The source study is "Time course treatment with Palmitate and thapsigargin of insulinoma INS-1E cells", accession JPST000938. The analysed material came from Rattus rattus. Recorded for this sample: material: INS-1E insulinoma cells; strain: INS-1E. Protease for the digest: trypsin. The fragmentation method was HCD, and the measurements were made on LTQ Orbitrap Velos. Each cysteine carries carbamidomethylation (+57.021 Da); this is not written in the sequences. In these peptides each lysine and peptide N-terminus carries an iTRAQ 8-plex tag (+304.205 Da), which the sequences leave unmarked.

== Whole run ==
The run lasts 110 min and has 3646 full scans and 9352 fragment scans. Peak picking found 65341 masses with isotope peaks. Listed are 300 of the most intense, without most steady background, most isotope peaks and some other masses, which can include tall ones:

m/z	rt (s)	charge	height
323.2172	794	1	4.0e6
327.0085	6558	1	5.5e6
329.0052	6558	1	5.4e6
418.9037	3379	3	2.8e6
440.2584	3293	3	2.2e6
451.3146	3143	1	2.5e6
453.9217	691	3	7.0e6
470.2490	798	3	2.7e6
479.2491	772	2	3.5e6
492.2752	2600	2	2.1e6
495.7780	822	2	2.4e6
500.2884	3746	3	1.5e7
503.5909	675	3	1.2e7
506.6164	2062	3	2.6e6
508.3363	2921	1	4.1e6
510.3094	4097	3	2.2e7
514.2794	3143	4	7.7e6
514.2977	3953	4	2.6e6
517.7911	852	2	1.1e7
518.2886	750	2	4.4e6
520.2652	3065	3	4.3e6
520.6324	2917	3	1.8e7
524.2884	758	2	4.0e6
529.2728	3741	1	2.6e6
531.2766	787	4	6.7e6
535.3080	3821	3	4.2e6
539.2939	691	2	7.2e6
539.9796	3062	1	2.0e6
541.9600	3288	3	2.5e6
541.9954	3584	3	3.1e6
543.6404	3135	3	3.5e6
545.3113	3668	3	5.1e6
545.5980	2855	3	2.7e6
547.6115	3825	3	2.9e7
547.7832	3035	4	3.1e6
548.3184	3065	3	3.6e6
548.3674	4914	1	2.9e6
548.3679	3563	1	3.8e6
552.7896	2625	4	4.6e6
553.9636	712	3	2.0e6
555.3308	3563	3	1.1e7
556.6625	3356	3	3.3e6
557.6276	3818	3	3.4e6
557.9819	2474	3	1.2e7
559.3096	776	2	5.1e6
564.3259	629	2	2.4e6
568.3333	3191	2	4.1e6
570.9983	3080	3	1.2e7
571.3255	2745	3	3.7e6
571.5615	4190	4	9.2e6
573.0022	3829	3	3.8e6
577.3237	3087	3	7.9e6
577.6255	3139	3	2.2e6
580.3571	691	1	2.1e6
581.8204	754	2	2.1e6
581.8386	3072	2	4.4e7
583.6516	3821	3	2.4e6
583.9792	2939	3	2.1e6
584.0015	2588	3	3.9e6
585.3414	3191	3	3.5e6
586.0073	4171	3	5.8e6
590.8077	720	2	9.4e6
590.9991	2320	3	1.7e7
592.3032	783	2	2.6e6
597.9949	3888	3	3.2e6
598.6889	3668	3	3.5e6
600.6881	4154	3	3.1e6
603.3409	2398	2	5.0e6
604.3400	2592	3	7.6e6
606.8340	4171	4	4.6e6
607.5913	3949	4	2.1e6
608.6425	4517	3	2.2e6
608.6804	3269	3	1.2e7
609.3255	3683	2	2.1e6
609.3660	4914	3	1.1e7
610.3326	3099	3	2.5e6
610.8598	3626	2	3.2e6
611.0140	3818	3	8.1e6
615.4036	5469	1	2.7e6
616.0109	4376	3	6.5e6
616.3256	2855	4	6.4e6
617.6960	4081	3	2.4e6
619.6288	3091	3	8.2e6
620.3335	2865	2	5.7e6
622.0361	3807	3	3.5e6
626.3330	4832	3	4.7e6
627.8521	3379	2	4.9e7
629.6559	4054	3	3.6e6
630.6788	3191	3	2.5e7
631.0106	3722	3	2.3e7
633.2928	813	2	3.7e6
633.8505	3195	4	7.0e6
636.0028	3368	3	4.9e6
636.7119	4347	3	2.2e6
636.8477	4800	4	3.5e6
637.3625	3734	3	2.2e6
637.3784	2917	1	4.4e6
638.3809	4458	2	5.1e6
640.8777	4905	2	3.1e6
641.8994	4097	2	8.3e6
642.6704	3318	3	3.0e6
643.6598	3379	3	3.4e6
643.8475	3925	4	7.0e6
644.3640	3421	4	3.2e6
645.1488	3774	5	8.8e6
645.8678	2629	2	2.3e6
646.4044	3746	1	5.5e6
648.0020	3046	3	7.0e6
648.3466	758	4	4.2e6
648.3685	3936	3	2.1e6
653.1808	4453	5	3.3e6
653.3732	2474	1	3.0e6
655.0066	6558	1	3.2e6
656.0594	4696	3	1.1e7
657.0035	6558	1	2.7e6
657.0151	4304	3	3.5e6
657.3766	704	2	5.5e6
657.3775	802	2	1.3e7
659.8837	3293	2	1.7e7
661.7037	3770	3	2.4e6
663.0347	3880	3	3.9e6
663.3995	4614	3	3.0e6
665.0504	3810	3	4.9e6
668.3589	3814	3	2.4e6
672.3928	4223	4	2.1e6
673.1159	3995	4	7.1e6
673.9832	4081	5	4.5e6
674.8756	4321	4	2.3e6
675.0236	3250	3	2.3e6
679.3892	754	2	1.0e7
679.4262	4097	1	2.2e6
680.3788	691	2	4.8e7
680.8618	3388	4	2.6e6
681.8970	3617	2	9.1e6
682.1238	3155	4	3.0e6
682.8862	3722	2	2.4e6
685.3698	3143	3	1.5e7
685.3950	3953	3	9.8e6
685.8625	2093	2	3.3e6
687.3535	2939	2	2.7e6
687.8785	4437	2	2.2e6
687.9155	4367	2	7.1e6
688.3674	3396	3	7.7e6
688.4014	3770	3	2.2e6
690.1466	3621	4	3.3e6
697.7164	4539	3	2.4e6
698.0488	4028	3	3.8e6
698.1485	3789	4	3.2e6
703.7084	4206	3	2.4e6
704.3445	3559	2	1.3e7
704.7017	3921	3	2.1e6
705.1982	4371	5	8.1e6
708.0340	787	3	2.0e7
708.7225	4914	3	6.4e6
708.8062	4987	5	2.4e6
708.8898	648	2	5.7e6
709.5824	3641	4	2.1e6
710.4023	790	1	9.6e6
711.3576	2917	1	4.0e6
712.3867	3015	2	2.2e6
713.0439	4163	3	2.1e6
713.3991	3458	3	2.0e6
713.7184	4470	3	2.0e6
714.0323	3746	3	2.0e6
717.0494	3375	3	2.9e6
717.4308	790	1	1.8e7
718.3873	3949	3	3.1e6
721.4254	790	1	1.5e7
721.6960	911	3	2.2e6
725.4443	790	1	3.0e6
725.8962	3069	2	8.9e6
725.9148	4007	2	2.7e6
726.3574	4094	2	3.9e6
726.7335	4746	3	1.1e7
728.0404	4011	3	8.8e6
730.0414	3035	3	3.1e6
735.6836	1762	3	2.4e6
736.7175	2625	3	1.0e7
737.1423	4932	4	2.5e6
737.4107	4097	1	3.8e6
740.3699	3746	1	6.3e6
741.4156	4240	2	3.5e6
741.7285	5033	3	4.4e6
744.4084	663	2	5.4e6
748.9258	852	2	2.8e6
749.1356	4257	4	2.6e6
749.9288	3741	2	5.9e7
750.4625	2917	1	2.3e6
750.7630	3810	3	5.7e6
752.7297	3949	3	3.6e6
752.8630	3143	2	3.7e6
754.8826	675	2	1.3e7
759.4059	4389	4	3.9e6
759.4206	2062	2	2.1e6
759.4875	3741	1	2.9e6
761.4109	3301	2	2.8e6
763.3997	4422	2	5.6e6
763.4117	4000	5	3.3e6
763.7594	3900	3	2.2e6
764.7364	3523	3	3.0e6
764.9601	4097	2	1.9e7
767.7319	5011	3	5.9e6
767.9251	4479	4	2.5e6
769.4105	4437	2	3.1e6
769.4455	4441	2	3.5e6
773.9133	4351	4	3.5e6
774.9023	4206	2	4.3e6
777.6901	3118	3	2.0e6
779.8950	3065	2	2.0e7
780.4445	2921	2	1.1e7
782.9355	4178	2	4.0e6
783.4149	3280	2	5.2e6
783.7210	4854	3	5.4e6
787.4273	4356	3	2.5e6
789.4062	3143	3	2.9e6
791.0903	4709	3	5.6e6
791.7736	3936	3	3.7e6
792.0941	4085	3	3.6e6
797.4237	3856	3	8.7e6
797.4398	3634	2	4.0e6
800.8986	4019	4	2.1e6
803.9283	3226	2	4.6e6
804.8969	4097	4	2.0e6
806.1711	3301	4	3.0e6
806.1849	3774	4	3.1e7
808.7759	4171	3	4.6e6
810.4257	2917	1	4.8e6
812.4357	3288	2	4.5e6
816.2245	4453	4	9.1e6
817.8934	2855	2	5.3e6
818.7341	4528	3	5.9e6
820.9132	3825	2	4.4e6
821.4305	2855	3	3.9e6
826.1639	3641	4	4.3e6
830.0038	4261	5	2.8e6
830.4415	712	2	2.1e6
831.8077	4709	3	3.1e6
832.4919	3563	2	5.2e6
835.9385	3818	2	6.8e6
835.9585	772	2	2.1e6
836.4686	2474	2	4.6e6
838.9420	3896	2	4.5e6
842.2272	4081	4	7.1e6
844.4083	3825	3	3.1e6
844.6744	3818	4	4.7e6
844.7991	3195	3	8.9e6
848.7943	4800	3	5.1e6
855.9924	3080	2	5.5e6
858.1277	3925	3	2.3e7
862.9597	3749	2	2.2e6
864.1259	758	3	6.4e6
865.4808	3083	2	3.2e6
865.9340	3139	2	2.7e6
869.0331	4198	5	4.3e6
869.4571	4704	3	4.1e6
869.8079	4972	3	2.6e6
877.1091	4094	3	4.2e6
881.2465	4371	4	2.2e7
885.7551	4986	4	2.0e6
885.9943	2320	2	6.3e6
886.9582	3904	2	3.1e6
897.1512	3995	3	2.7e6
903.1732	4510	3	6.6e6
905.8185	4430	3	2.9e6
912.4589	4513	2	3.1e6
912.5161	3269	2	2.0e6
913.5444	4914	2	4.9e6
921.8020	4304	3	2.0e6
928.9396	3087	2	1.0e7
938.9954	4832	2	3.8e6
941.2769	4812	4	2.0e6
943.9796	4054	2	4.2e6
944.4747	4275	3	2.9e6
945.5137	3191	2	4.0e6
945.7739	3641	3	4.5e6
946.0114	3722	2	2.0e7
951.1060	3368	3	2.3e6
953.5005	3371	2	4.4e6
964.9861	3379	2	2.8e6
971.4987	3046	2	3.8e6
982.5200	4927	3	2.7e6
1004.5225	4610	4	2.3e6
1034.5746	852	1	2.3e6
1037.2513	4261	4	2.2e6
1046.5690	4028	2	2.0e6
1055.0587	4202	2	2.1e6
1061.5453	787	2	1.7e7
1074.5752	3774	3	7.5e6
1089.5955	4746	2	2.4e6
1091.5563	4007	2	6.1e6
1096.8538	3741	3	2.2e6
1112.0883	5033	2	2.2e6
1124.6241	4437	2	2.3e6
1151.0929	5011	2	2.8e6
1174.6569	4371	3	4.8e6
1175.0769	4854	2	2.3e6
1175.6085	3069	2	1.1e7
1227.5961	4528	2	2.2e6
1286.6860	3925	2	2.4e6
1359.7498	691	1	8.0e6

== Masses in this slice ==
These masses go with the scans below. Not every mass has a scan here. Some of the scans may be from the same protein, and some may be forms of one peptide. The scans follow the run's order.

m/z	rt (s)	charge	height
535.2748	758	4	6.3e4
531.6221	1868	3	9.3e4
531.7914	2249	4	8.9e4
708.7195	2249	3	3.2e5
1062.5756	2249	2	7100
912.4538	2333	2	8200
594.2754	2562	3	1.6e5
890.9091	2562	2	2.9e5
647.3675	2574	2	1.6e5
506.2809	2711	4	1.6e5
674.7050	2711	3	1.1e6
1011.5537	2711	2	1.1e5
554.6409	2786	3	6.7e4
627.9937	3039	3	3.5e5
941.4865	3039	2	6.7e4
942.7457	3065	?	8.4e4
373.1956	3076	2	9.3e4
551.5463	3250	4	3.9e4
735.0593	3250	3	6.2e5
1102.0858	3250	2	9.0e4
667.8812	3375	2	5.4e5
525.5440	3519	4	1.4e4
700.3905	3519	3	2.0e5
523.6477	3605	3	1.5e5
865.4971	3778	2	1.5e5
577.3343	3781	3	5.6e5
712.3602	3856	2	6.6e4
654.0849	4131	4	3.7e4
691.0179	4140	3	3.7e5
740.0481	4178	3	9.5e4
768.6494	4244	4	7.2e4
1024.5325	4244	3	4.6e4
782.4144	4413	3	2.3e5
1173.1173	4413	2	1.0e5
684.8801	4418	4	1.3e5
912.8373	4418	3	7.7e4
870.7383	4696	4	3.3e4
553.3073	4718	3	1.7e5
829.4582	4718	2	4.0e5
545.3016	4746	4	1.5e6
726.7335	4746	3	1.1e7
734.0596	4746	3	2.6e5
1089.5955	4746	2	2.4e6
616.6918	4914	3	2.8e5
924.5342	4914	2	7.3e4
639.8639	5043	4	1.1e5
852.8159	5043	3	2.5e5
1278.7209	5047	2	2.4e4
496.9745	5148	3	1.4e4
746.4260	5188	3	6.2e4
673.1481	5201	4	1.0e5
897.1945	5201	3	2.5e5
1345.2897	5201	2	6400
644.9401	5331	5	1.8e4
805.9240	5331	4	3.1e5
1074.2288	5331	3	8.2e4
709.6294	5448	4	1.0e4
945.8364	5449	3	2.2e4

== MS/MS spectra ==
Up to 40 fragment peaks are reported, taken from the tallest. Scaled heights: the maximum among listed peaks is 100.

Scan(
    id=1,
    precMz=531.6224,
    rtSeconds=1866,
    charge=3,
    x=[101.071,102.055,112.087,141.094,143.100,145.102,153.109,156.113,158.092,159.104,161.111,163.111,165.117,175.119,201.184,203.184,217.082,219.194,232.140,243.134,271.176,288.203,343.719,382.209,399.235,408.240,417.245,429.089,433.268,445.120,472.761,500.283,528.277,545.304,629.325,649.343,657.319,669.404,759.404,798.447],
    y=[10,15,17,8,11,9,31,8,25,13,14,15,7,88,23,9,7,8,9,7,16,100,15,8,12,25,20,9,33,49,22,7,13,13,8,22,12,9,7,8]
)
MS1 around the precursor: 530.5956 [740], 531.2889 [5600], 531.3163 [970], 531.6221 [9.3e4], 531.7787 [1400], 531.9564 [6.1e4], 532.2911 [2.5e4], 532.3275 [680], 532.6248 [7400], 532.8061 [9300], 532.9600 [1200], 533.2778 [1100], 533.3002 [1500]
Peak annotations:
y2: 288.203
y1: 175.119
b1: 433.268
y1-NH3: 158.092
y6^2+: 408.240
b3: 649.343
y7^2+: 472.761
y3: 417.245
imm R-NH3: 112.087
y2-NH3: 271.176
imm E: 102.055
y5^2+: 343.719
internal EERL: 528.277
y3-H2O: 399.235
imm Q: 101.071
y5-NH3: 669.404
y6-NH3: 798.447
internal LE: 243.134
internal TD: 217.082
Assignment: QTDEERLELR (prob. 99%)

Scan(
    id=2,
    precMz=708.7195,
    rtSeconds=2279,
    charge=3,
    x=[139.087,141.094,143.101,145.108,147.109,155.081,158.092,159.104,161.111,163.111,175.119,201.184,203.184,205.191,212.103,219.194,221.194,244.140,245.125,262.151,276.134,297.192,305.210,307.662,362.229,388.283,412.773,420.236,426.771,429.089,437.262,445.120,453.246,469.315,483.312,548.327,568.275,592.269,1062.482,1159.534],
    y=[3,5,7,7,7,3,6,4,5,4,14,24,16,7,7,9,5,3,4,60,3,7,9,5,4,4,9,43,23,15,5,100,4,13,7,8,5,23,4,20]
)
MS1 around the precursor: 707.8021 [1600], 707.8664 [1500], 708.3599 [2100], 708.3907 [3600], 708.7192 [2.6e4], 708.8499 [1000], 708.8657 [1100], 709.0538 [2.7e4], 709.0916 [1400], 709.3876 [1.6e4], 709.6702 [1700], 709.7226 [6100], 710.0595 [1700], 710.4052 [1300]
Peak annotations:
y2: 262.151
b1: 420.236
b2^2+: 426.771
y5: 592.269
y11: 1159.534
y1: 175.119
intact tag: 305.210
b3^2+: 483.312
internal PGG: 212.103
y1-NH3: 158.092
internal PGGLQD: 568.275
y10: 1062.482
y2-NH3: 245.125
internal PGGLQ: 453.246
y2-H2O: 244.140
internal PG: 155.081
Assignment: DKIPGGLQDSQDSR (prob. 99%)

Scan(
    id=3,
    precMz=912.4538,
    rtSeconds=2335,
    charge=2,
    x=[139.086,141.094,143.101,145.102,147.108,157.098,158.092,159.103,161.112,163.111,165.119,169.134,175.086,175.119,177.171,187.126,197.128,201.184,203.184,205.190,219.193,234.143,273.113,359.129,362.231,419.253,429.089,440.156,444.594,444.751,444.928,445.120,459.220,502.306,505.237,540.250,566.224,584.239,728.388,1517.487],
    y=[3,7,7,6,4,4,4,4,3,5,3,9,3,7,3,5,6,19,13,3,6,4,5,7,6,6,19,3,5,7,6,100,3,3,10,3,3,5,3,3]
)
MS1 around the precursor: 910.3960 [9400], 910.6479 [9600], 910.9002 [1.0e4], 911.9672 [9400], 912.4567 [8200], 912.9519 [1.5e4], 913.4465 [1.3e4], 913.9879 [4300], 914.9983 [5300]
Peak annotations: none
Assignment: none found

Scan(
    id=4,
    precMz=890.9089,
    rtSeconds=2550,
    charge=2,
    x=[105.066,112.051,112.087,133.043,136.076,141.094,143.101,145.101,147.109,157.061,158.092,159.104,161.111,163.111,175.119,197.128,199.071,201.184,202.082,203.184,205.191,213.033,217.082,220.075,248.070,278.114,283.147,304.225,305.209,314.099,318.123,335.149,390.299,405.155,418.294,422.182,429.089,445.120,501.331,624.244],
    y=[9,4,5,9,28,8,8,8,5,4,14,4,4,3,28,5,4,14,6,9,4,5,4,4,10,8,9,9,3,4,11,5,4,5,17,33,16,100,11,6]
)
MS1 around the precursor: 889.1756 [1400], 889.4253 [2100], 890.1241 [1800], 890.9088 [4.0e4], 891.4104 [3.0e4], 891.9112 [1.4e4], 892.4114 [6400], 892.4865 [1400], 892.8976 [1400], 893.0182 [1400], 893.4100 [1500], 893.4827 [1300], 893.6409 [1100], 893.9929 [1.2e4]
Peak annotations:
y3: 422.182
imm Y: 136.076
y1: 175.119
b1: 418.294
y1-NH3: 158.092
y2-NH3: 318.123
b2-CH4SO: 501.331
imm C(cam): 133.043
y5: 624.244
y2: 335.149
y3-NH3: 405.155
imm R-NH3: 112.087
a1: 390.299
intact tag: 305.209
Assignment: LM(+15.99)VYNSESDSCR (prob. 90%)

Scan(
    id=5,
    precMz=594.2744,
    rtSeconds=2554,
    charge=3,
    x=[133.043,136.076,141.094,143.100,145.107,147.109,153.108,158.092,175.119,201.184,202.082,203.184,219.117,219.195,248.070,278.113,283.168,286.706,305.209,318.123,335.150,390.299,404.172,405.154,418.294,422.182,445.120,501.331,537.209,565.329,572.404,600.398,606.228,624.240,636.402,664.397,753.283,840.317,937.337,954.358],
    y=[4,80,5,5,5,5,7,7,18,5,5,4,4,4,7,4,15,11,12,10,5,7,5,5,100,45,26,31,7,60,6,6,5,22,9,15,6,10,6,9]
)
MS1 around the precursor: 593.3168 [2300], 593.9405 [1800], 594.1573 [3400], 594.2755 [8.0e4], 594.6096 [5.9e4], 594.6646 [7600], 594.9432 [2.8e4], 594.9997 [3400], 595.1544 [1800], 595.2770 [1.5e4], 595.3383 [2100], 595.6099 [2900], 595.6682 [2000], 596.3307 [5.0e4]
The same neutral mass as scan 4, at another charge and at about the same time. The peaks in common include that scan's b1, y1, y2, y3 and y5.
Peak annotations:
b1: 418.294
imm Y: 136.076
b2: 565.329
y3: 422.182
b2-CH4SO: 501.331
y5: 624.240
y1: 175.119
b3: 664.397
intact tag: 305.209
y7: 840.317
y2-NH3: 318.123
y8: 954.358
a3: 636.402
a1: 390.299
y1-NH3: 158.092
internal SC: 248.070
y4: 537.209
y6: 753.283
y8-NH3: 937.337
b3-CH4SO: 600.398
internal NS: 202.082
y3-H2O: 404.172
y3-NH3: 405.154
y5-H2O: 606.228
y2: 335.150
imm C(cam): 133.043
internal YN: 278.113
Assignment: LM(+15.99)VYNSESDSCR (prob. 99%)

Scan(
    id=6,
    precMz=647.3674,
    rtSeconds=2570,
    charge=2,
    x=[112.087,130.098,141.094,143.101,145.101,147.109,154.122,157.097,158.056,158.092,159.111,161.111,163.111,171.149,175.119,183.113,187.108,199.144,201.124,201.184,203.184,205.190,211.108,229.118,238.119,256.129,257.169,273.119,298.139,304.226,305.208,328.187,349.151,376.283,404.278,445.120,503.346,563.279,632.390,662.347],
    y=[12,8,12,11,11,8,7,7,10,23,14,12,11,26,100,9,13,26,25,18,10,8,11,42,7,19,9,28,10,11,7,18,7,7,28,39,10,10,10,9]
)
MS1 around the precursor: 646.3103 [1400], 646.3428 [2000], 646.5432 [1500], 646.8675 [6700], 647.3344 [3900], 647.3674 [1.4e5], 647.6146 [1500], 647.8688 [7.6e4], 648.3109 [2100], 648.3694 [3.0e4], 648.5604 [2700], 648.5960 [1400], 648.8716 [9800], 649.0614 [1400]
Peak annotations:
y1: 175.119
b1: 404.278
y2-NH3: 273.119
y1-NH3: 158.092
internal VEV: 328.187
imm R-NH3: 112.087
b3: 632.390
y5: 563.279
b2: 503.346
y6: 662.347
a1: 376.283
intact tag: 305.208
Assignment: VVEVSSVDR (prob. 99%)

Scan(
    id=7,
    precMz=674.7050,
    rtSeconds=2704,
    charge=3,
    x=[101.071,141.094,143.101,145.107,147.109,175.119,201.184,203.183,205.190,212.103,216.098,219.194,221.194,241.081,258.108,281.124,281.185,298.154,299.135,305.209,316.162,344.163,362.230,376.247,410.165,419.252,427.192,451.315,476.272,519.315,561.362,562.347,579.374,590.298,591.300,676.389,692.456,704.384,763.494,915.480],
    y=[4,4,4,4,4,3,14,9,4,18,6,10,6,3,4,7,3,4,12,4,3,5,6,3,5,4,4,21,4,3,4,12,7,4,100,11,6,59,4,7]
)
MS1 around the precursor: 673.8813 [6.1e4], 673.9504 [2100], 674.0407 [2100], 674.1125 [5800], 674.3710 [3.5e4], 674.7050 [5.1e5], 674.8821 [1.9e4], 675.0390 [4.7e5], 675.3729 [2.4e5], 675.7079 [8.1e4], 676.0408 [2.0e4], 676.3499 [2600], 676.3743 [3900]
Peak annotations:
b4: 591.300
b5: 704.384
y1: 451.315
internal PN: 212.103
y2-NH3: 562.347
internal PNS: 299.135
a5: 676.389
internal PNS-H2O: 281.124
b7: 915.480
y2: 579.374
internal SQ: 216.098
b1: 362.230
y3: 692.456
imm Q: 101.071
y4: 763.494
intact tag: 305.209
y2-H2O: 561.362
internal PNSQ: 427.192
b3: 476.272
b2: 419.252
internal QE: 258.108
Assignment: GGGDLPNSQEALQK (prob. 99%)

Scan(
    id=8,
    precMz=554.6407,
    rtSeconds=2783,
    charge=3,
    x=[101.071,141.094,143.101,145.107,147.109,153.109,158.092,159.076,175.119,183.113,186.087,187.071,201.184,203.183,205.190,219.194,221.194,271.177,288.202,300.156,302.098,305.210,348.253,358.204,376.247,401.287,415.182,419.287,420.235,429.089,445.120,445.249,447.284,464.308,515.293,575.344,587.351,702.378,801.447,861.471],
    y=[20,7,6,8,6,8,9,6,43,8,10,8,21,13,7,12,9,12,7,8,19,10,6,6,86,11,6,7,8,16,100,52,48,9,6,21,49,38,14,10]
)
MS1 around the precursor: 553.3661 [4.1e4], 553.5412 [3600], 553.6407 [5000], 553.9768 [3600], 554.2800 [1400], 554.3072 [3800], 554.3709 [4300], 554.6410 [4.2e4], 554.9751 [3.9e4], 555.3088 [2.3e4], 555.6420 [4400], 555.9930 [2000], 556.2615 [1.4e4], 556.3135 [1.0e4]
Peak annotations:
b1: 376.247
y5: 587.351
b2: 447.284
y1: 175.119
y6: 702.378
b3: 575.344
imm Q: 101.071
internal DGE: 302.098
y7: 801.447
y2-NH3: 271.177
y3: 401.287
intact tag: 305.210
internal GQ: 186.087
b6: 861.471
y1-NH3: 158.092
internal GE: 187.071
internal GEL: 300.156
a2: 419.287
y2: 288.202
a1: 348.253
internal TG: 159.076
internal DGEL: 415.182
Assignment: AAQTGQVDGELIR (prob. 99%)

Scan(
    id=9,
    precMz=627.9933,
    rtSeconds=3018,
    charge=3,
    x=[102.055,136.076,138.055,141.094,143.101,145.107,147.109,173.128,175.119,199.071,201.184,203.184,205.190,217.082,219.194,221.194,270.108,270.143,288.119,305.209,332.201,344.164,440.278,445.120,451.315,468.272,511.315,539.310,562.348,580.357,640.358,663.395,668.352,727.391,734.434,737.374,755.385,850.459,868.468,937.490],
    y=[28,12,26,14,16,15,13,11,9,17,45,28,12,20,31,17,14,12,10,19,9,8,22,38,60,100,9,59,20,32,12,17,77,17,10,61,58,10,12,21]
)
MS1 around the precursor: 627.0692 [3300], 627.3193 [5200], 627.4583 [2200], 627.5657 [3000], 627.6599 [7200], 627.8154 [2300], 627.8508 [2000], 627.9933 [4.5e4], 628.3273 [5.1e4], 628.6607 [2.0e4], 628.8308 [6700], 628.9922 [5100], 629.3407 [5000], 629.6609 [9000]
Peak annotations:
b1: 468.272
b3: 668.352
b4-H2O: 737.374
y1: 451.315
b2: 539.310
b4: 755.385
y2: 580.357
imm E: 102.055
a1: 440.278
b6-H2O: 937.490
internal ES: 217.082
y2-H2O: 562.348
intact tag: 305.209
y3-CH4SO: 663.395
internal ES-H2O: 199.071
y3: 727.391
internal AES-H2O: 270.108
imm Y: 136.076
a3: 640.358
b5: 868.468
y4-CH4SO: 734.434
b5-H2O: 850.459
internal AES: 288.119
a2: 511.315
Assignment: YAESLSEAM(+15.99)EK (prob. 99%)

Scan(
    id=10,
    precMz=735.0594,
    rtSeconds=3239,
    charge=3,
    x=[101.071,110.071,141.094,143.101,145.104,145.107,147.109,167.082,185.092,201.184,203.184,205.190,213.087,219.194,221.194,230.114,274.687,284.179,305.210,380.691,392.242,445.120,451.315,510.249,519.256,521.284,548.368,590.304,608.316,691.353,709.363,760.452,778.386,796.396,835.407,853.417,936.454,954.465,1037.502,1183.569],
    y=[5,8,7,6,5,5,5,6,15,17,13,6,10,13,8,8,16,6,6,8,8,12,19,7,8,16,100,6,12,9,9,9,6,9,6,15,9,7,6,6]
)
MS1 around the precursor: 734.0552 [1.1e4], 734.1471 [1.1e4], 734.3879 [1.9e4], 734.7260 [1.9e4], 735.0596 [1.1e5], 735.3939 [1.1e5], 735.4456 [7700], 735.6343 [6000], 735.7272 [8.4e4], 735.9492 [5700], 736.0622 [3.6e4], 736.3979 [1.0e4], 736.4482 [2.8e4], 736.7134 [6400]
Peak annotations:
y2: 548.368
y1: 451.315
y2^2+: 274.687
b2: 521.284
internal PD-CO: 185.092
b6: 853.417
b3: 608.316
internal PD: 213.087
b4: 709.363
b7-H2O: 936.454
b4-H2O: 691.353
b5: 796.396
y4: 760.452
b1: 392.242
internal TQ: 230.114
b7: 954.465
b8-H2O: 1037.502
intact tag: 305.210
b6-H2O: 835.407
b9: 1183.569
b5-H2O: 778.386
b3-H2O: 590.304
imm Q: 101.071
Assignment: SESTSGTTQFIPDPK (prob. 99%)

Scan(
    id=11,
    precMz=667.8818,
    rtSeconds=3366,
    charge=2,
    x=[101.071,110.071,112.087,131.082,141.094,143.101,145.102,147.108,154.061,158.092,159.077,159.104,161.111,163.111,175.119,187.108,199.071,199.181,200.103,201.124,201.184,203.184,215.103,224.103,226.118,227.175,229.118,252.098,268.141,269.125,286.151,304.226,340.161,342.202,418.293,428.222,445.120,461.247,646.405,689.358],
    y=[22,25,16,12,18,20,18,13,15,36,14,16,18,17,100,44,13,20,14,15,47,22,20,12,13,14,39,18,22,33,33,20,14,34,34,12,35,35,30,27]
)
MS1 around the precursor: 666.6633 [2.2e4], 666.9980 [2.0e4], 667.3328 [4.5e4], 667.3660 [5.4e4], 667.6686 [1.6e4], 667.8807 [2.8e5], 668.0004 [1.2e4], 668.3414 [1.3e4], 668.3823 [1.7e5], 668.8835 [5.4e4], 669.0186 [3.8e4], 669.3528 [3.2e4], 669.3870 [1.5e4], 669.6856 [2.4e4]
Peak annotations:
y1: 175.119
y1-NH3: 158.092
y4: 461.247
b1: 418.293
y2-NH3: 286.151
b3: 646.405
y6: 689.358
imm Q: 101.071
imm R-NH3: 112.087
Assignment: LLDVESAQR (prob. 99%)

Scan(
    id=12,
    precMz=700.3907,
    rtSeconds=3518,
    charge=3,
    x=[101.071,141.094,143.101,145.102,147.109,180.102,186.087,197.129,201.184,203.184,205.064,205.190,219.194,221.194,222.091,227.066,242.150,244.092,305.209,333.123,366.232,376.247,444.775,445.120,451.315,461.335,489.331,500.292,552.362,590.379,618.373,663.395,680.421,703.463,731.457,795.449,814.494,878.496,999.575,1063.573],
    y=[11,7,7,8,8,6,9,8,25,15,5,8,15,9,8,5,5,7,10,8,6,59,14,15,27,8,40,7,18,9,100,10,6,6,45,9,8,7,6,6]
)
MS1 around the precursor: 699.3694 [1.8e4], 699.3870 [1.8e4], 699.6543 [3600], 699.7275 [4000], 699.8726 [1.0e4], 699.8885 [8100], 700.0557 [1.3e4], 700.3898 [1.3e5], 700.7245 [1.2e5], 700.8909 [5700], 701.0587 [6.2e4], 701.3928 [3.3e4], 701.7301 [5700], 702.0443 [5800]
Peak annotations:
b3: 618.373
b1: 376.247
b4: 731.457
b2: 489.331
y1: 451.315
y2: 552.362
imm Q: 101.071
y3-NH3: 663.395
intact tag: 305.209
y4: 795.449
a3: 590.379
internal GQ: 186.087
b5-CH4SO: 814.494
a2: 461.335
internal M(+15.99)GQ: 333.123
internal QD: 244.092
b5: 878.496
b7: 1063.573
b7-CH4SO: 999.575
y3: 680.421
a4: 703.463
internal M(+15.99)G: 205.064
internal QL: 242.150
Assignment: ALELM(+15.99)GQLQDQTK (prob. 99%)

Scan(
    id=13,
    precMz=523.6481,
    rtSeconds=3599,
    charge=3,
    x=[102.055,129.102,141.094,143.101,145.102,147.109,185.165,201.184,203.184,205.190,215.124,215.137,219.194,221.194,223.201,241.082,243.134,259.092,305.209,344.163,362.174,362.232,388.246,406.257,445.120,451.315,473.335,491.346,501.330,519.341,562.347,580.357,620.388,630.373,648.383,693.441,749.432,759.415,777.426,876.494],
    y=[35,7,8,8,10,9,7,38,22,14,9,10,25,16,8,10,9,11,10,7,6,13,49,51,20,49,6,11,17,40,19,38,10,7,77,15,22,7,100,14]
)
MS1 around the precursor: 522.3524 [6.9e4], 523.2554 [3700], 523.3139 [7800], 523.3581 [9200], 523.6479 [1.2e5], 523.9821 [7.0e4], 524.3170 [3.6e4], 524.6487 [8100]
Peak annotations:
b4: 777.426
b3: 648.383
b1: 406.257
y4-NH3^2+: 388.246
y1: 451.315
b2: 519.341
y2: 580.357
imm E: 102.055
a4: 749.432
y2-H2O: 562.347
b2-H2O: 501.330
y3: 693.441
b5: 876.494
internal EE: 259.092
a2: 491.346
a3: 620.388
internal EE-H2O: 241.082
internal IE-CO: 215.137
intact tag: 305.209
internal IE: 243.134
b3-H2O: 630.373
b4-H2O: 759.415
Assignment: TIEEVIEK (prob. 50%); or TLEEVLEK (prob. 50%)
Mass alone cannot separate the I and L versions.

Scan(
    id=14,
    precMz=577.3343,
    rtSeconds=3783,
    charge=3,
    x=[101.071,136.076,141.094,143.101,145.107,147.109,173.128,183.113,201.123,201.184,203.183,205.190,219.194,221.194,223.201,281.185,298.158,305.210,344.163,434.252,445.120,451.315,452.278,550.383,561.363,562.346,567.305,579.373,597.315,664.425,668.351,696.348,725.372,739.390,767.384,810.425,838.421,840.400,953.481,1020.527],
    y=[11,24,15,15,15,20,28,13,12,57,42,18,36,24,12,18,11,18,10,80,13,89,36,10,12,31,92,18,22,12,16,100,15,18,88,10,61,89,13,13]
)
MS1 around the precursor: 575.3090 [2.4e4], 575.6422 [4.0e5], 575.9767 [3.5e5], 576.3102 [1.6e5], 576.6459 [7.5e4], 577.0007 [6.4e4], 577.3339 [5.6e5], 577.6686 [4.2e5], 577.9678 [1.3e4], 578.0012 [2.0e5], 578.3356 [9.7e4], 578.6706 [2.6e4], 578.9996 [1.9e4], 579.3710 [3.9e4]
Peak annotations:
b3: 696.348
b2: 567.305
y1: 451.315
b4: 767.384
b5: 838.421
b1: 452.278
y2-NH3: 562.346
internal LS-CO: 173.128
a4: 739.390
intact tag: 305.210
y2: 579.373
a3: 668.351
internal LS-H2O: 183.113
b7-H2O: 1020.527
y2-H2O: 561.363
internal LS: 201.123
imm Q: 101.071
a5: 810.425
Assignment: FDEAALSIQK (prob. 99%)

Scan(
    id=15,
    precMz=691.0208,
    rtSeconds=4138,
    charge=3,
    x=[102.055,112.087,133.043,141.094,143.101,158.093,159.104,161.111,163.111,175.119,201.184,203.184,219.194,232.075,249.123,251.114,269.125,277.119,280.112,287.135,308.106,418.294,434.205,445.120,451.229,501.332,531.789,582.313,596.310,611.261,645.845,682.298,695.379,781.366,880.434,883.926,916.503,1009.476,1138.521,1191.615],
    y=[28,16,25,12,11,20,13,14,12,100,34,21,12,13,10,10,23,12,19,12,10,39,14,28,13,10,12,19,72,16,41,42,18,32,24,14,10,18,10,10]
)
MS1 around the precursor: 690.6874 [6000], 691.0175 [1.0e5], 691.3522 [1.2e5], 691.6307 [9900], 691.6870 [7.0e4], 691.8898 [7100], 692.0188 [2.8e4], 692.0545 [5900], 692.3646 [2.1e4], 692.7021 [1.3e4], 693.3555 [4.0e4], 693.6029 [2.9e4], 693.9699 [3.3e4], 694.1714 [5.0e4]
Peak annotations:
y1: 175.119
b7^2+: 596.310
y5: 682.298
b8^2+: 645.845
b1: 418.294
y6: 781.366
imm E: 102.055
imm C(cam): 133.043
y7: 880.434
y1-NH3: 158.093
internal CF-CO: 280.112
b9^2+: 695.379
y8: 1009.476
imm R-NH3: 112.087
y4: 611.261
y3-NH3: 434.205
y3: 451.229
internal AC: 232.075
b6^2+: 531.789
internal FE: 277.119
y2-NH3: 287.135
internal CF: 308.106
internal FE-CO: 249.123
b7: 1191.615
y9: 1138.521
b5-NH3: 916.503
b2-H2O: 501.332
Assignment: LTEREEEVVACFER (prob. 99%)

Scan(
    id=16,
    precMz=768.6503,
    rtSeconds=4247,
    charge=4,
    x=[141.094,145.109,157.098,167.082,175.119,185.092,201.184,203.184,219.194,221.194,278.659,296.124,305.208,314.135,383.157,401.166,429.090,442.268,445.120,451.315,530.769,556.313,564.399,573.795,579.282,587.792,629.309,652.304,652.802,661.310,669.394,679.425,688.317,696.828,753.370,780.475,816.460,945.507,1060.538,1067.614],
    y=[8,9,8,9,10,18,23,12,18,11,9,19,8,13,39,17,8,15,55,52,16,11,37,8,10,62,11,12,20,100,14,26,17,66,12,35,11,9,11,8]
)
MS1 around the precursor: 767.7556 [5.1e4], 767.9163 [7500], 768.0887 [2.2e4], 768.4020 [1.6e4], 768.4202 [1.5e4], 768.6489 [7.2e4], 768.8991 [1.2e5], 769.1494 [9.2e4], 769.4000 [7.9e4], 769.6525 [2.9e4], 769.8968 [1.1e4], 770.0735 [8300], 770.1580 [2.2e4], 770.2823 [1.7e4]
Peak annotations:
b8^2+: 661.310
b9^2+: 696.828
b7^2+: 587.792
y1: 451.315
y2: 564.399
y4: 780.475
y3: 679.425
b8-NH3^2+: 652.802
internal PSE-H2O: 296.124
internal PS: 185.092
b9-NH3^2+: 688.317
internal PSES: 401.166
b6^2+: 530.769
b1: 442.268
b3: 669.394
internal PSE: 314.135
b10^2+: 753.370
b8-H2O^2+: 652.304
b4: 816.460
b2: 556.313
b6: 1060.538
b7-NH3^2+: 579.282
b2^2+: 278.659
b5: 945.507
internal PS-H2O: 167.082
y7: 1067.614
intact tag: 305.208
internal PS-CO: 157.098
Assignment: HNLFEDNM(+15.99)ALPSESVSSLTDLK (prob. 99%)

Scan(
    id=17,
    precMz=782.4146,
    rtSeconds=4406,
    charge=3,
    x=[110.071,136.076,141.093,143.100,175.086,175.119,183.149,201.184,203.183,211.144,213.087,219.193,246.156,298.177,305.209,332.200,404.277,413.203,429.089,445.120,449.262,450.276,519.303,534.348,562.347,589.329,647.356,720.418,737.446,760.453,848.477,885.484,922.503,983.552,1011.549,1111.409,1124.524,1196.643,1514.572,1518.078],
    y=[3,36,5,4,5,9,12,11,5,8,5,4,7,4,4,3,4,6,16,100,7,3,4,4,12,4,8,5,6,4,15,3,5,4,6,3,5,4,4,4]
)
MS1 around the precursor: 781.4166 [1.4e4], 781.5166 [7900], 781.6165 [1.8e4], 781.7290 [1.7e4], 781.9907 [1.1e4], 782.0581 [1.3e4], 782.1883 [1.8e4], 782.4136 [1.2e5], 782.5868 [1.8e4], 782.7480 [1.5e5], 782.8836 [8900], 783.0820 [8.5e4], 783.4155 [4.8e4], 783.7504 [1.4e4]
Peak annotations:
imm Y: 136.076
b6: 848.477
b3: 562.347
y1: 175.119
y2: 246.156
b2: 449.262
internal PLSD: 413.203
b7: 1011.549
y8: 922.503
b5: 720.418
intact tag: 305.209
a3: 534.348
internal PLS: 298.177
a7: 983.552
y5: 589.329
Assignment: SGLTGQYPLSDYAVLTEAR (prob. 99%)

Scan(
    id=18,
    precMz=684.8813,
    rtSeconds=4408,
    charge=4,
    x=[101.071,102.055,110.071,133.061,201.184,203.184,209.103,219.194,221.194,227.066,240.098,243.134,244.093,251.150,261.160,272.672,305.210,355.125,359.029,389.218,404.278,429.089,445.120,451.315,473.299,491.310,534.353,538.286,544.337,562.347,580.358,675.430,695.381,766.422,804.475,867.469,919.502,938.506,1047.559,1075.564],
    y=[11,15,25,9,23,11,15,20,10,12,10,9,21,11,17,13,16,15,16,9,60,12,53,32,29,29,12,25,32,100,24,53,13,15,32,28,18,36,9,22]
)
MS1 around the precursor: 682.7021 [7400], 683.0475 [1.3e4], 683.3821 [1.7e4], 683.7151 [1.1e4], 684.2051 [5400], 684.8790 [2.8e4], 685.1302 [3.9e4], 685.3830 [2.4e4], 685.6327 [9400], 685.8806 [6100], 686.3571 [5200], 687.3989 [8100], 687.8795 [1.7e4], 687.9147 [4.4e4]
Peak annotations:
b3: 562.347
b1: 404.278
b4: 675.430
y6: 938.506
b3-H2O: 544.337
y1: 451.315
b5: 804.475
b2-H2O: 473.299
b2: 491.310
y5: 867.469
imm H: 110.071
y7^2+: 538.286
y2: 580.358
y7: 1075.564
internal DQ: 244.093
b6: 919.502
internal FL: 261.160
intact tag: 305.210
internal HA: 209.103
y4: 766.422
imm E: 102.055
y3: 695.381
a3: 534.353
internal IH: 251.150
imm Q: 101.071
internal LE: 243.134
internal QFL: 389.218
b7: 1047.559
Assignment: VSALEDQQFLIIHATADEK (prob. 99%)

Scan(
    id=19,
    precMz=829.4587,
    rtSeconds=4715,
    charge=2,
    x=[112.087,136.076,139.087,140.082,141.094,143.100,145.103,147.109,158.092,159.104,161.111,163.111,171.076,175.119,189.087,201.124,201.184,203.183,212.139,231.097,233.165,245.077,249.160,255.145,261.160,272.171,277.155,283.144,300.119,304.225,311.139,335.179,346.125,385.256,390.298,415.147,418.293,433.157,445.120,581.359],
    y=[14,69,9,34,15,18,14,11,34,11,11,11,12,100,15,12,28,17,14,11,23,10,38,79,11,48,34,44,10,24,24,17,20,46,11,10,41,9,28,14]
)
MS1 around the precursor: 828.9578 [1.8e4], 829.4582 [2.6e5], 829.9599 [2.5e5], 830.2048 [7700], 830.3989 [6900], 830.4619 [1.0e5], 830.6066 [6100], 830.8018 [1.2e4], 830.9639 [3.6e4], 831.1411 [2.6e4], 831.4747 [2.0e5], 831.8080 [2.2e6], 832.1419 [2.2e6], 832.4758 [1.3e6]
Peak annotations:
y1: 175.119
y2-NH3: 255.145
imm Y: 136.076
y2: 272.171
y3: 385.256
internal YF-CO: 283.144
b1: 418.293
y1-NH3: 158.092
internal YF: 311.139
internal FL-CO: 233.165
internal TED: 346.125
internal ST: 189.087
b2: 581.359
imm R-NH3: 112.087
internal ST-H2O: 171.076
internal LS: 201.124
internal FL: 261.160
a1: 390.298
internal TE: 231.097
internal ED: 245.077
internal STED: 433.157
Assignment: LYFLSTEDLPR (prob. 99%)

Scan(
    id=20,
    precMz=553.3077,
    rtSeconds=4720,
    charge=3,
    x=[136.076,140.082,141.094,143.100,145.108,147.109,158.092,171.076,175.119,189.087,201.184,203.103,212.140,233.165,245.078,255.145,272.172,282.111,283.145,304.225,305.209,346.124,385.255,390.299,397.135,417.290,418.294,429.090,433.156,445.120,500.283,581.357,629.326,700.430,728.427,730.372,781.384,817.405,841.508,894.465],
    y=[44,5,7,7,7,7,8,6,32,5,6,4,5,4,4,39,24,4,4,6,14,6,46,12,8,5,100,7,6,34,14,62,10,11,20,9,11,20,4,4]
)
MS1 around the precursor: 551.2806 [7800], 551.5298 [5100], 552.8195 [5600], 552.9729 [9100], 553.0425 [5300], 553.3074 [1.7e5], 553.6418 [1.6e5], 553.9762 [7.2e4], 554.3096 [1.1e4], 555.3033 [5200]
The same neutral mass as scan 19, at another charge and at about the same time. Recurring here: scan 19's b1, b2, y1, y2 and y3.
Peak annotations:
b1: 418.294
b2: 581.357
y3: 385.255
imm Y: 136.076
y2-NH3: 255.145
y1: 175.119
y2: 272.172
b3: 728.427
y7: 817.405
y4: 500.283
intact tag: 305.209
a1: 390.299
a3: 700.430
y5: 629.326
y6: 730.372
y1-NH3: 158.092
internal STED: 433.156
internal TED: 346.124
internal ST-H2O: 171.076
internal ST: 189.087
internal ED: 245.078
b4: 841.508
Assignment: LYFLSTEDLPR (prob. 99%)

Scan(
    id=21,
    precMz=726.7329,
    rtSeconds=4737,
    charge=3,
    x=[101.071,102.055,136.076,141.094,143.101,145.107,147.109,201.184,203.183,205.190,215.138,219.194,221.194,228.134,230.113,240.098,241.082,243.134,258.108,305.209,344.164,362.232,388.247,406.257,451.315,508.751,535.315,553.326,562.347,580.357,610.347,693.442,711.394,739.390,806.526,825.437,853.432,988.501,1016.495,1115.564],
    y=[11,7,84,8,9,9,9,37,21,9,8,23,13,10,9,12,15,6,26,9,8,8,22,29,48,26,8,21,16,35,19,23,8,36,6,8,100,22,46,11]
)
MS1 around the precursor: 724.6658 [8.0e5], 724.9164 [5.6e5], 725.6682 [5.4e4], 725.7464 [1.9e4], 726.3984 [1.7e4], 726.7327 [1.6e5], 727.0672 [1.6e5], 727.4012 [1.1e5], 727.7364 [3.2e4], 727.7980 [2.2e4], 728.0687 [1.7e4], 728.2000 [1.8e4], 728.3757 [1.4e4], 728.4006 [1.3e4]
Peak annotations:
b5: 853.432
imm Y: 136.076
y1: 451.315
b6: 1016.495
b4: 739.390
y2: 580.357
b1: 406.257
internal QE: 258.108
y3: 693.442
a6: 988.501
b2: 553.326
b3: 610.347
y2-H2O: 562.347
internal QE-H2O: 240.098
b7: 1115.564
imm Q: 101.071
internal VQ: 228.134
intact tag: 305.209
internal QE-CO: 230.113
internal EL-CO: 215.138
a5: 825.437
y9-H2O^2+: 711.394
b2-H2O: 535.315
imm E: 102.055
internal EL: 243.134
y4: 806.526
Assignment: TFGENYVQELLEK (prob. 99%)

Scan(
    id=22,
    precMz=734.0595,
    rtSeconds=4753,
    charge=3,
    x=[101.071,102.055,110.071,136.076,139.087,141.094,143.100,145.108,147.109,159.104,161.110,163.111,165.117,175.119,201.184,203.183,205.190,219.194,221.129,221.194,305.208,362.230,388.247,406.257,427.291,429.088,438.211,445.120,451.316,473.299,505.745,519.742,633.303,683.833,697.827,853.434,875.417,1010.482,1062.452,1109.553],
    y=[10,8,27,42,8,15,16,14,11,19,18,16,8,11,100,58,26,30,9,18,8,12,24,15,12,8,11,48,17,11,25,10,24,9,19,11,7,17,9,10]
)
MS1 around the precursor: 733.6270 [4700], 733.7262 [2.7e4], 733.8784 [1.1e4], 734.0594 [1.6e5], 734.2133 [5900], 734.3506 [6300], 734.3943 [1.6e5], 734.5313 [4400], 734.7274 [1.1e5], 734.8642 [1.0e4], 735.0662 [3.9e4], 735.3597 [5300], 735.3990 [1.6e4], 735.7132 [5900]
Peak annotations:
imm Y: 136.076
y1: 451.316
b1: 406.257
imm Q: 101.071
imm E: 102.055
intact tag: 305.208
b5: 875.417
Assignment: TFGENYVQELLEK + a sodium ion in place of a proton (+21.982 Da) (site open) (prob. 40%)

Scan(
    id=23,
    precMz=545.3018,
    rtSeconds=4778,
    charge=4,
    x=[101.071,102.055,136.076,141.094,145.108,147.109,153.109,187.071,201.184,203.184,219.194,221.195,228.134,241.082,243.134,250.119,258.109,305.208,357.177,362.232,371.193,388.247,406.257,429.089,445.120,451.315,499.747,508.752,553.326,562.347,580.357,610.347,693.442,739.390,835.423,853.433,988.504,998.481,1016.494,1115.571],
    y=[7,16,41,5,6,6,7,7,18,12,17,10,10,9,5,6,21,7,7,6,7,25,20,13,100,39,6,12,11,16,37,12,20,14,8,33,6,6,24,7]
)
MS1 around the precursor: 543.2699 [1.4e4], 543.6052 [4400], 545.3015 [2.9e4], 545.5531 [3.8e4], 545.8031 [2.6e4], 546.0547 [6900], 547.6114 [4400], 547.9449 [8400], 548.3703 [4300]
The same neutral mass as scan 21, in a different charge state. The peaks in common include scan 21's b3, b4, b5, b6, b7, y1, y2 and y3.
Peak annotations:
imm Y: 136.076
y1: 451.315
y2: 580.357
b5: 853.433
b6: 1016.494
internal QE: 258.109
y3: 693.442
b1: 406.257
y2-H2O: 562.347
imm E: 102.055
b4: 739.390
b3: 610.347
b2: 553.326
internal VQ: 228.134
b5-H2O: 835.423
intact tag: 305.208
b7: 1115.571
imm Q: 101.071
internal QEL: 371.193
internal GE: 187.071
internal VQE: 357.177
b6-H2O: 998.481
a6: 988.504
internal EL: 243.134
Assignment: TFGENYVQELLEK (prob. 99%)

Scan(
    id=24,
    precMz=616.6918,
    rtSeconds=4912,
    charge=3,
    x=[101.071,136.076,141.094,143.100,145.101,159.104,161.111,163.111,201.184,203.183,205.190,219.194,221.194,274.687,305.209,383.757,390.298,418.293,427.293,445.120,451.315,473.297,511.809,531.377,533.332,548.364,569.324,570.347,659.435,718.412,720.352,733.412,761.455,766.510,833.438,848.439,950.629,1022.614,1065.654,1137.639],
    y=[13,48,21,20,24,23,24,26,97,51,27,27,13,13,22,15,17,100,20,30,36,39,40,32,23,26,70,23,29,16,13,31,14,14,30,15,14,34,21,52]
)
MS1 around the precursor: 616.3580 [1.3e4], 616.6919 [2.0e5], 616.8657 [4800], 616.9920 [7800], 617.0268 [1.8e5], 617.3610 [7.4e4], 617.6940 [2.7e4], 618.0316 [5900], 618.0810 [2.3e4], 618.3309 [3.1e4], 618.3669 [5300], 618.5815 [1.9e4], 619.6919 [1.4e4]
Peak annotations:
b1: 418.293
b7: 1137.639
imm Y: 136.076
y1: 451.315
b6: 1022.614
b2: 531.377
b3: 659.435
y2: 548.364
intact tag: 305.209
a1: 390.298
y2^2+: 274.687
imm Q: 101.071
Assignment: IIQLLDDYPK with a sodium ion in place of a proton (+21.982 Da) (unlocalised) (prob. 90%)

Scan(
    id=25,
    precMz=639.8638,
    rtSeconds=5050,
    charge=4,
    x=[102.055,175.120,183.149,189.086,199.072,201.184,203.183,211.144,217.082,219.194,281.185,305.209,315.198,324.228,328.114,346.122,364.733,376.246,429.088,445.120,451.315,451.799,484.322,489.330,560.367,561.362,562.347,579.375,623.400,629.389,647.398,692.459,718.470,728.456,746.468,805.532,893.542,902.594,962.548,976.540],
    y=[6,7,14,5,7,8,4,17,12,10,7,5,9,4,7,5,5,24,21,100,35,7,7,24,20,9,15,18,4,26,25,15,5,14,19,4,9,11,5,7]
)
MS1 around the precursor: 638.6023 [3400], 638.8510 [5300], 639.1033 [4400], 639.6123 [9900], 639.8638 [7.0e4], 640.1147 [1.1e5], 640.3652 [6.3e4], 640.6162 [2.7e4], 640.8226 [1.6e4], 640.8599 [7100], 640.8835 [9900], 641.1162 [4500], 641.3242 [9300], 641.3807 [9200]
Peak annotations:
y1: 451.315
b4-H2O: 629.389
b4: 647.398
b1: 376.246
b2: 489.330
b3: 560.367
b5: 746.468
y2: 579.375
internal PL: 211.144
y2-NH3: 562.347
y3: 692.459
internal PL-CO: 183.149
b5-H2O: 728.456
internal SE: 217.082
y5: 902.594
y2-H2O: 561.362
b6: 893.542
internal SEE-H2O: 328.114
internal SE-H2O: 199.072
y5^2+: 451.799
imm E: 102.055
internal SEE: 346.122
intact tag: 305.209
internal SE-CO: 189.086
b7-H2O: 962.548
a5: 718.470
y4: 805.532
internal PLL: 324.228
Assignment: ALASVFSEESELSPLLQK (prob. 99%)

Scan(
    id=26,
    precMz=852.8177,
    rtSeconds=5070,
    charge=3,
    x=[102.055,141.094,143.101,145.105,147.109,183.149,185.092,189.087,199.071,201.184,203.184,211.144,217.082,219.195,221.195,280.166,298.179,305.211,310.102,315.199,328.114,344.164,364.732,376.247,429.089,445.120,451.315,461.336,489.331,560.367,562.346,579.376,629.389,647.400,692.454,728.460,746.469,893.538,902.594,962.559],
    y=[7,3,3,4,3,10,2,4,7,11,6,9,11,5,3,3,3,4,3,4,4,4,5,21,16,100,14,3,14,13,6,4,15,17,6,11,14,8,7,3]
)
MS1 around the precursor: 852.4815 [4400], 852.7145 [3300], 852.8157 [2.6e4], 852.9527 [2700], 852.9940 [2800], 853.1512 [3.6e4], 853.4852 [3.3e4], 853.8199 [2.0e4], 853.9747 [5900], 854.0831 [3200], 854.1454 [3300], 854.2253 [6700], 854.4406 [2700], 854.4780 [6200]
Same neutral mass as scan 25, at another charge and at about the same time. Shared peaks include that scan's b3, b4, b5, b6, y1, y2, y3 and y5.
Peak annotations:
b1: 376.247
b4: 647.400
b4-H2O: 629.389
b5: 746.469
b2: 489.331
y1: 451.315
b3: 560.367
b5-H2O: 728.460
internal SE: 217.082
internal PL-CO: 183.149
internal PL: 211.144
b6: 893.538
y5: 902.594
internal SE-H2O: 199.071
imm E: 102.055
y3: 692.454
y2-NH3: 562.346
y2: 579.376
intact tag: 305.211
internal SE-CO: 189.087
a2: 461.336
b7-H2O: 962.559
internal LSP: 298.179
internal LSP-H2O: 280.166
internal SP: 185.092
Assignment: ALASVFSEESELSPLLQK (prob. 99%)

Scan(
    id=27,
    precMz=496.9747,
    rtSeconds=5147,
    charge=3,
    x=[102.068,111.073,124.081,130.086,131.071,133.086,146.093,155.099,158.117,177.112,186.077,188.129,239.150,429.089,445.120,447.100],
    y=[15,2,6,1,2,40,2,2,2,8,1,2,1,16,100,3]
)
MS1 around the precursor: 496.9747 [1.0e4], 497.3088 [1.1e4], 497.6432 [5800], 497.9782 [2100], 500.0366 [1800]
Peak annotations: none
Assignment: not identified

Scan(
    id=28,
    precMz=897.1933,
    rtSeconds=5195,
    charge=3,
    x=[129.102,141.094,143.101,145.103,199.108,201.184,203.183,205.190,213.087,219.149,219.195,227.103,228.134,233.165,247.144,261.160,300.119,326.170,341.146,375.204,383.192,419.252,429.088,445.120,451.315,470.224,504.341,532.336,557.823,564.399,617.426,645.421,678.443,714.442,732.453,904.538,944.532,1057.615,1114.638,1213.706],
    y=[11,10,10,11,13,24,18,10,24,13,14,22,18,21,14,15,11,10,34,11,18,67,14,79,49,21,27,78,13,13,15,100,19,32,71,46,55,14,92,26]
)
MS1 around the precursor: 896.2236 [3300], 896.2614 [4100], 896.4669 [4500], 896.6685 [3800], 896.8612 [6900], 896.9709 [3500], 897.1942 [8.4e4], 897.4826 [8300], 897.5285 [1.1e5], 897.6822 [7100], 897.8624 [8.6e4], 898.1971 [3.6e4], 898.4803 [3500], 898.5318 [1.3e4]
Peak annotations:
b3: 645.421
b8: 1114.638
b2: 532.336
b4: 732.453
b1: 419.252
b6: 944.532
y1: 451.315
y5: 904.538
internal PEN: 341.146
b4-H2O: 714.442
a2: 504.341
b9: 1213.706
internal PD: 213.087
internal PE: 227.103
internal FL-CO: 233.165
y3: 678.443
internal PDLG: 383.192
internal LN: 228.134
a3: 617.426
internal FL: 261.160
b7: 1057.615
internal VF: 247.144
internal PE-CO: 199.108
internal VF-CO: 219.149
y2: 564.399
internal SPD: 300.119
internal FLN: 375.204
internal PDL: 326.170
Assignment: NLISPDLGVVFLNVPENLK (prob. 99%)

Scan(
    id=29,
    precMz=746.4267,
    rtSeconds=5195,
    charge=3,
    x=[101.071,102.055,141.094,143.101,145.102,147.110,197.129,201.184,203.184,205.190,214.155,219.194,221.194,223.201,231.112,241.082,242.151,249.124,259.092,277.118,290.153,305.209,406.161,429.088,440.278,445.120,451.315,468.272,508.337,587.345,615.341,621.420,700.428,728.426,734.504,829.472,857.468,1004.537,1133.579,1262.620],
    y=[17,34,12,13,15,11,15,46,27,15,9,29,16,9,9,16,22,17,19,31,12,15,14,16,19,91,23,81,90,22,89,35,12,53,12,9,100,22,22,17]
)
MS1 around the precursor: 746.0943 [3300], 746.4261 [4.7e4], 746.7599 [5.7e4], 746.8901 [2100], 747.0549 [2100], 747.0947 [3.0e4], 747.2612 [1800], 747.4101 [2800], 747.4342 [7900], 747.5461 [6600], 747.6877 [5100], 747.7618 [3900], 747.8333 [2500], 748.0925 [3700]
Peak annotations:
b4: 857.468
y2: 508.337
b2: 615.341
b1: 468.272
b3: 728.426
y3: 621.420
imm E: 102.055
internal EF: 277.118
y1: 451.315
b6: 1133.579
b5: 1004.537
a2: 587.345
internal LQ: 242.151
internal EE: 259.092
a1: 440.278
b7: 1262.620
imm Q: 101.071
internal EF-CO: 249.124
internal EE-H2O: 241.082
intact tag: 305.209
internal EFE: 406.161
a3: 700.428
y4: 734.504
a4: 829.472
internal LQ-CO: 214.155
Assignment: YFIEFEELQLLGK (prob. 99%)

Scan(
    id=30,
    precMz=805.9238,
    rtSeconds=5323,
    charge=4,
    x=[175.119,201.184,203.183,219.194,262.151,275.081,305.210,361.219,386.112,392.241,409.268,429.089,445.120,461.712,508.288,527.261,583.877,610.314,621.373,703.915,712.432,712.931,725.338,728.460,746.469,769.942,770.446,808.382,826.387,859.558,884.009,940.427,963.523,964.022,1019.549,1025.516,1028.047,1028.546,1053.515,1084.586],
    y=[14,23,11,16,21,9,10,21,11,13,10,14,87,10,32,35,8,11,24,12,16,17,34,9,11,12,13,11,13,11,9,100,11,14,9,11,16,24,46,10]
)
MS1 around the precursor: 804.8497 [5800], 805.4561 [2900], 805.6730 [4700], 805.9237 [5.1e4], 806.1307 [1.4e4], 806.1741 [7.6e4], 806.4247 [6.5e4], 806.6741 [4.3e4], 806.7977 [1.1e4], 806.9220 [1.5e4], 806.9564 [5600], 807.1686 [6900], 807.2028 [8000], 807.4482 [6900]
Peak annotations:
b5: 940.427
b6: 1053.515
b3: 725.338
y4: 508.288
y14^2+ iso1: 1028.546
y5: 621.373
y2: 262.151
y3: 361.219
y9^2+ iso1: 712.931
y9^2+: 712.432
y14^2+: 1028.047
y1: 175.119
y13^2+ iso1: 964.022
y10^2+ iso1: 770.446
b1: 392.241
b4: 826.387
y9-NH3^2+: 703.915
y10^2+: 769.942
b4-H2O: 808.382
y13^2+: 963.523
a6: 1025.516
b2: 610.314
intact tag: 305.210
y15^2+: 1084.586
internal CN: 275.081
y7^2+: 583.877
Assignment: SW(+31.99)DTNLIECNLDQELKLFVSR (prob. 90%)

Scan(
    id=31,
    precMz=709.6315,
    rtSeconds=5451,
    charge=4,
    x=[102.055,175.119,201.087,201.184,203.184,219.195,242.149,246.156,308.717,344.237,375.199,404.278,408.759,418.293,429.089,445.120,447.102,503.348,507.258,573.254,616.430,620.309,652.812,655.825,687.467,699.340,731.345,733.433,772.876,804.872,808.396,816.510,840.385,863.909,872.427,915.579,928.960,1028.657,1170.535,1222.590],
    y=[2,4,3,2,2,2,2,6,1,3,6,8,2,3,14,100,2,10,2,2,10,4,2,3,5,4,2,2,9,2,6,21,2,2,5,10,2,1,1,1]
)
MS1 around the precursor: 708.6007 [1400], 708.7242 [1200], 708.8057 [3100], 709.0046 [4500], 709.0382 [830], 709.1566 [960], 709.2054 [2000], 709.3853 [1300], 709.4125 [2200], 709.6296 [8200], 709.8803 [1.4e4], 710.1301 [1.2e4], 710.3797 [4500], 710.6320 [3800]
Peak annotations:
b5: 816.510
b6: 915.579
b3: 616.430
b2: 503.348
y14-CH4SO^2+: 772.876
b1: 404.278
y2: 246.156
y15-CH4SO^2+: 808.396
y3: 375.199
b4: 687.467
y13-CH4SO^2+: 699.340
y1: 175.119
imm E: 102.055
y15^2+: 840.385
y13^2+: 731.345
y5-CH4SO: 573.254
y14^2+: 804.872
b7: 1028.657
Assignment: VVLAEVIQAFSAPENAVRM(+15.99)DEAR (prob. 99%)

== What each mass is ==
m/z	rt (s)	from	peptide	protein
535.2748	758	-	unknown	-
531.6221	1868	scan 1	QTDEERLELR	Phactr1
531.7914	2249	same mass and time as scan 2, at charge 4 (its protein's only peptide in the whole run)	DKIPGGLQDSQDSR	Ylpm1 (rests on one peptide)
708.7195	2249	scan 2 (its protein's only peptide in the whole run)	DKIPGGLQDSQDSR	Ylpm1 (rests on one peptide)
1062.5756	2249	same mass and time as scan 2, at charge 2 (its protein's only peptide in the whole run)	DKIPGGLQDSQDSR	Ylpm1 (rests on one peptide)
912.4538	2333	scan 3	unknown	-
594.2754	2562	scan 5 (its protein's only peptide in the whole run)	LM(+15.99)VYNSESDSCR	Gorasp1 (rests on one peptide)
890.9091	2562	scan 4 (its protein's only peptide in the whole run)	LM(+15.99)VYNSESDSCR	Gorasp1 (rests on one peptide)
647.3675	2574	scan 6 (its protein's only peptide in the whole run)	VVEVSSVDR	Gnl3l (rests on one peptide)
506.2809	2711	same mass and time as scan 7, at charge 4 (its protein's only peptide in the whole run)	GGGDLPNSQEALQK	Ddah2 (rests on one peptide)
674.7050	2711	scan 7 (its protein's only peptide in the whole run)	GGGDLPNSQEALQK	Ddah2 (rests on one peptide)
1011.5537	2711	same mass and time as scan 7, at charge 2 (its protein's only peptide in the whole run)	GGGDLPNSQEALQK	Ddah2 (rests on one peptide)
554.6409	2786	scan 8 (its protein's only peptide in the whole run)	AAQTGQVDGELIR	Mtcl2 (rests on one peptide)
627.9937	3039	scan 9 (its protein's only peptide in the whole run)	YAESLSEAM(+15.99)EK	Bltp3a (rests on one peptide)
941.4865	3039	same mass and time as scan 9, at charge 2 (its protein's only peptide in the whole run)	YAESLSEAM(+15.99)EK	Bltp3a (rests on one peptide)
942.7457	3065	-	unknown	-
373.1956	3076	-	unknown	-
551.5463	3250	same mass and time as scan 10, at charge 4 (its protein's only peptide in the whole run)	SESTSGTTQFIPDPK	Apool (rests on one peptide)
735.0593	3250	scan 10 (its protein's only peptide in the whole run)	SESTSGTTQFIPDPK	Apool (rests on one peptide)
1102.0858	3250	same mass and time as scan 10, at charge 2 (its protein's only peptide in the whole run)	SESTSGTTQFIPDPK	Apool (rests on one peptide)
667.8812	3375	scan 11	LLDVESAQR	Phactr1
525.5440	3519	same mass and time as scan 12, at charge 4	ALELM(+15.99)GQLQDQTK	Hip1r
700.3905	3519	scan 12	ALELM(+15.99)GQLQDQTK	Hip1r
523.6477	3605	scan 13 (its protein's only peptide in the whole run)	TIEEVIEK (I or L uncertain)	Iqca1l (rests on one peptide)
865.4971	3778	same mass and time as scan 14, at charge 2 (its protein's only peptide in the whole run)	FDEAALSIQK	Napg (rests on one peptide)
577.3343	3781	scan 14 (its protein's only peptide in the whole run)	FDEAALSIQK	Napg (rests on one peptide)
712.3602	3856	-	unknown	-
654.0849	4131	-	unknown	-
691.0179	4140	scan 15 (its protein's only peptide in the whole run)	LTEREEEVVACFER	Ttc7a (rests on one peptide)
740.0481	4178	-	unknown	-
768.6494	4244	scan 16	HNLFEDNM(+15.99)ALPSESVSSLTDLK	Niban1
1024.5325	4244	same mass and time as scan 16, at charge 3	HNLFEDNM(+15.99)ALPSESVSSLTDLK	Niban1
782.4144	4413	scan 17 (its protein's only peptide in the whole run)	SGLTGQYPLSDYAVLTEAR	Man2a2 (rests on one peptide)
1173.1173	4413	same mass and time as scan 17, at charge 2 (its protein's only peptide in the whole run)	SGLTGQYPLSDYAVLTEAR	Man2a2 (rests on one peptide)
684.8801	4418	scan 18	VSALEDQQFLIIHATADEK	Dpp6
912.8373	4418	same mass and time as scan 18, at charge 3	VSALEDQQFLIIHATADEK	Dpp6
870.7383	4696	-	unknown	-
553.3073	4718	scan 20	LYFLSTEDLPR	Dpp6
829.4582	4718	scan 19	LYFLSTEDLPR	Dpp6
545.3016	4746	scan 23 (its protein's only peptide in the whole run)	TFGENYVQELLEK	Plpbp (rests on one peptide)
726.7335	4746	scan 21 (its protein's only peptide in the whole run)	TFGENYVQELLEK	Plpbp (rests on one peptide)
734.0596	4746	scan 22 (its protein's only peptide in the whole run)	TFGENYVQELLEK, carrying a sodium ion in place of a proton (+21.982 Da) at an undetermined site (only a guess)	Plpbp, if the peptide is right (rests on one peptide)
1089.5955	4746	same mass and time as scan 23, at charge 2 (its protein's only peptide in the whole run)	TFGENYVQELLEK	Plpbp (rests on one peptide)
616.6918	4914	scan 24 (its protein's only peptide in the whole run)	IIQLLDDYPK with a sodium ion in place of a proton (+21.982 Da) (unlocalised)	Rplp0 (rests on one peptide)
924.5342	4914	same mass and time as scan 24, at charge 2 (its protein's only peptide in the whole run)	IIQLLDDYPK and a sodium ion in place of a proton (+21.982 Da), position not fixed by the fragments	Rplp0 (rests on one peptide)
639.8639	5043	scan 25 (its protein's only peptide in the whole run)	ALASVFSEESELSPLLQK	Scfd2 (rests on one peptide)
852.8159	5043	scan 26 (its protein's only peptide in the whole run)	ALASVFSEESELSPLLQK	Scfd2 (rests on one peptide)
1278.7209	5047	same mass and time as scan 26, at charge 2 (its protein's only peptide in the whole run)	ALASVFSEESELSPLLQK	Scfd2 (rests on one peptide)
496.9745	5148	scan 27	unknown	-
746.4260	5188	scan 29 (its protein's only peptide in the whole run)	YFIEFEELQLLGK	Eif2ak4 (rests on one peptide)
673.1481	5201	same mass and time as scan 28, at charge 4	NLISPDLGVVFLNVPENLK	Map1b
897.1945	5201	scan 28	NLISPDLGVVFLNVPENLK	Map1b
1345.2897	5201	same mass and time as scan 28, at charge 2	NLISPDLGVVFLNVPENLK	Map1b
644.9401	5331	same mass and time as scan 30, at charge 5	SW(+31.99)DTNLIECNLDQELKLFVSR	Map1b
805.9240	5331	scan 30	SW(+31.99)DTNLIECNLDQELKLFVSR	Map1b
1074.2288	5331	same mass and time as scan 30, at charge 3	SW(+31.99)DTNLIECNLDQELKLFVSR	Map1b
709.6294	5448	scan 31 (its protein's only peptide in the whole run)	VVLAEVIQAFSAPENAVRM(+15.99)DEAR	Grcc10 (rests on one peptide)
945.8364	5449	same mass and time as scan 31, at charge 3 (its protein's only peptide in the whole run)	VVLAEVIQAFSAPENAVRM(+15.99)DEAR	Grcc10 (rests on one peptide)

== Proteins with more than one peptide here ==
- Scans 1 and 11: 2 peptides of Phosphatase and actin regulator 1 (Phactr1, P62024, Rattus norvegicus). These scans cover residues 18-26 and 446-455 of its 580 residues.
- Scans 18, 19 and 20: 2 peptides of A-type potassium channel modulatory protein DPP6 (Dpp6, P46101, Rattus norvegicus). These scans cover residues 494-504 and 770-788 of its 859 residues.
- Scans 28 and 30: 2 peptides of Microtubule-associated protein 1B (Map1b, P15205, Rattus norvegicus). These scans cover residues 65-85 and 348-366 of its 2461 residues.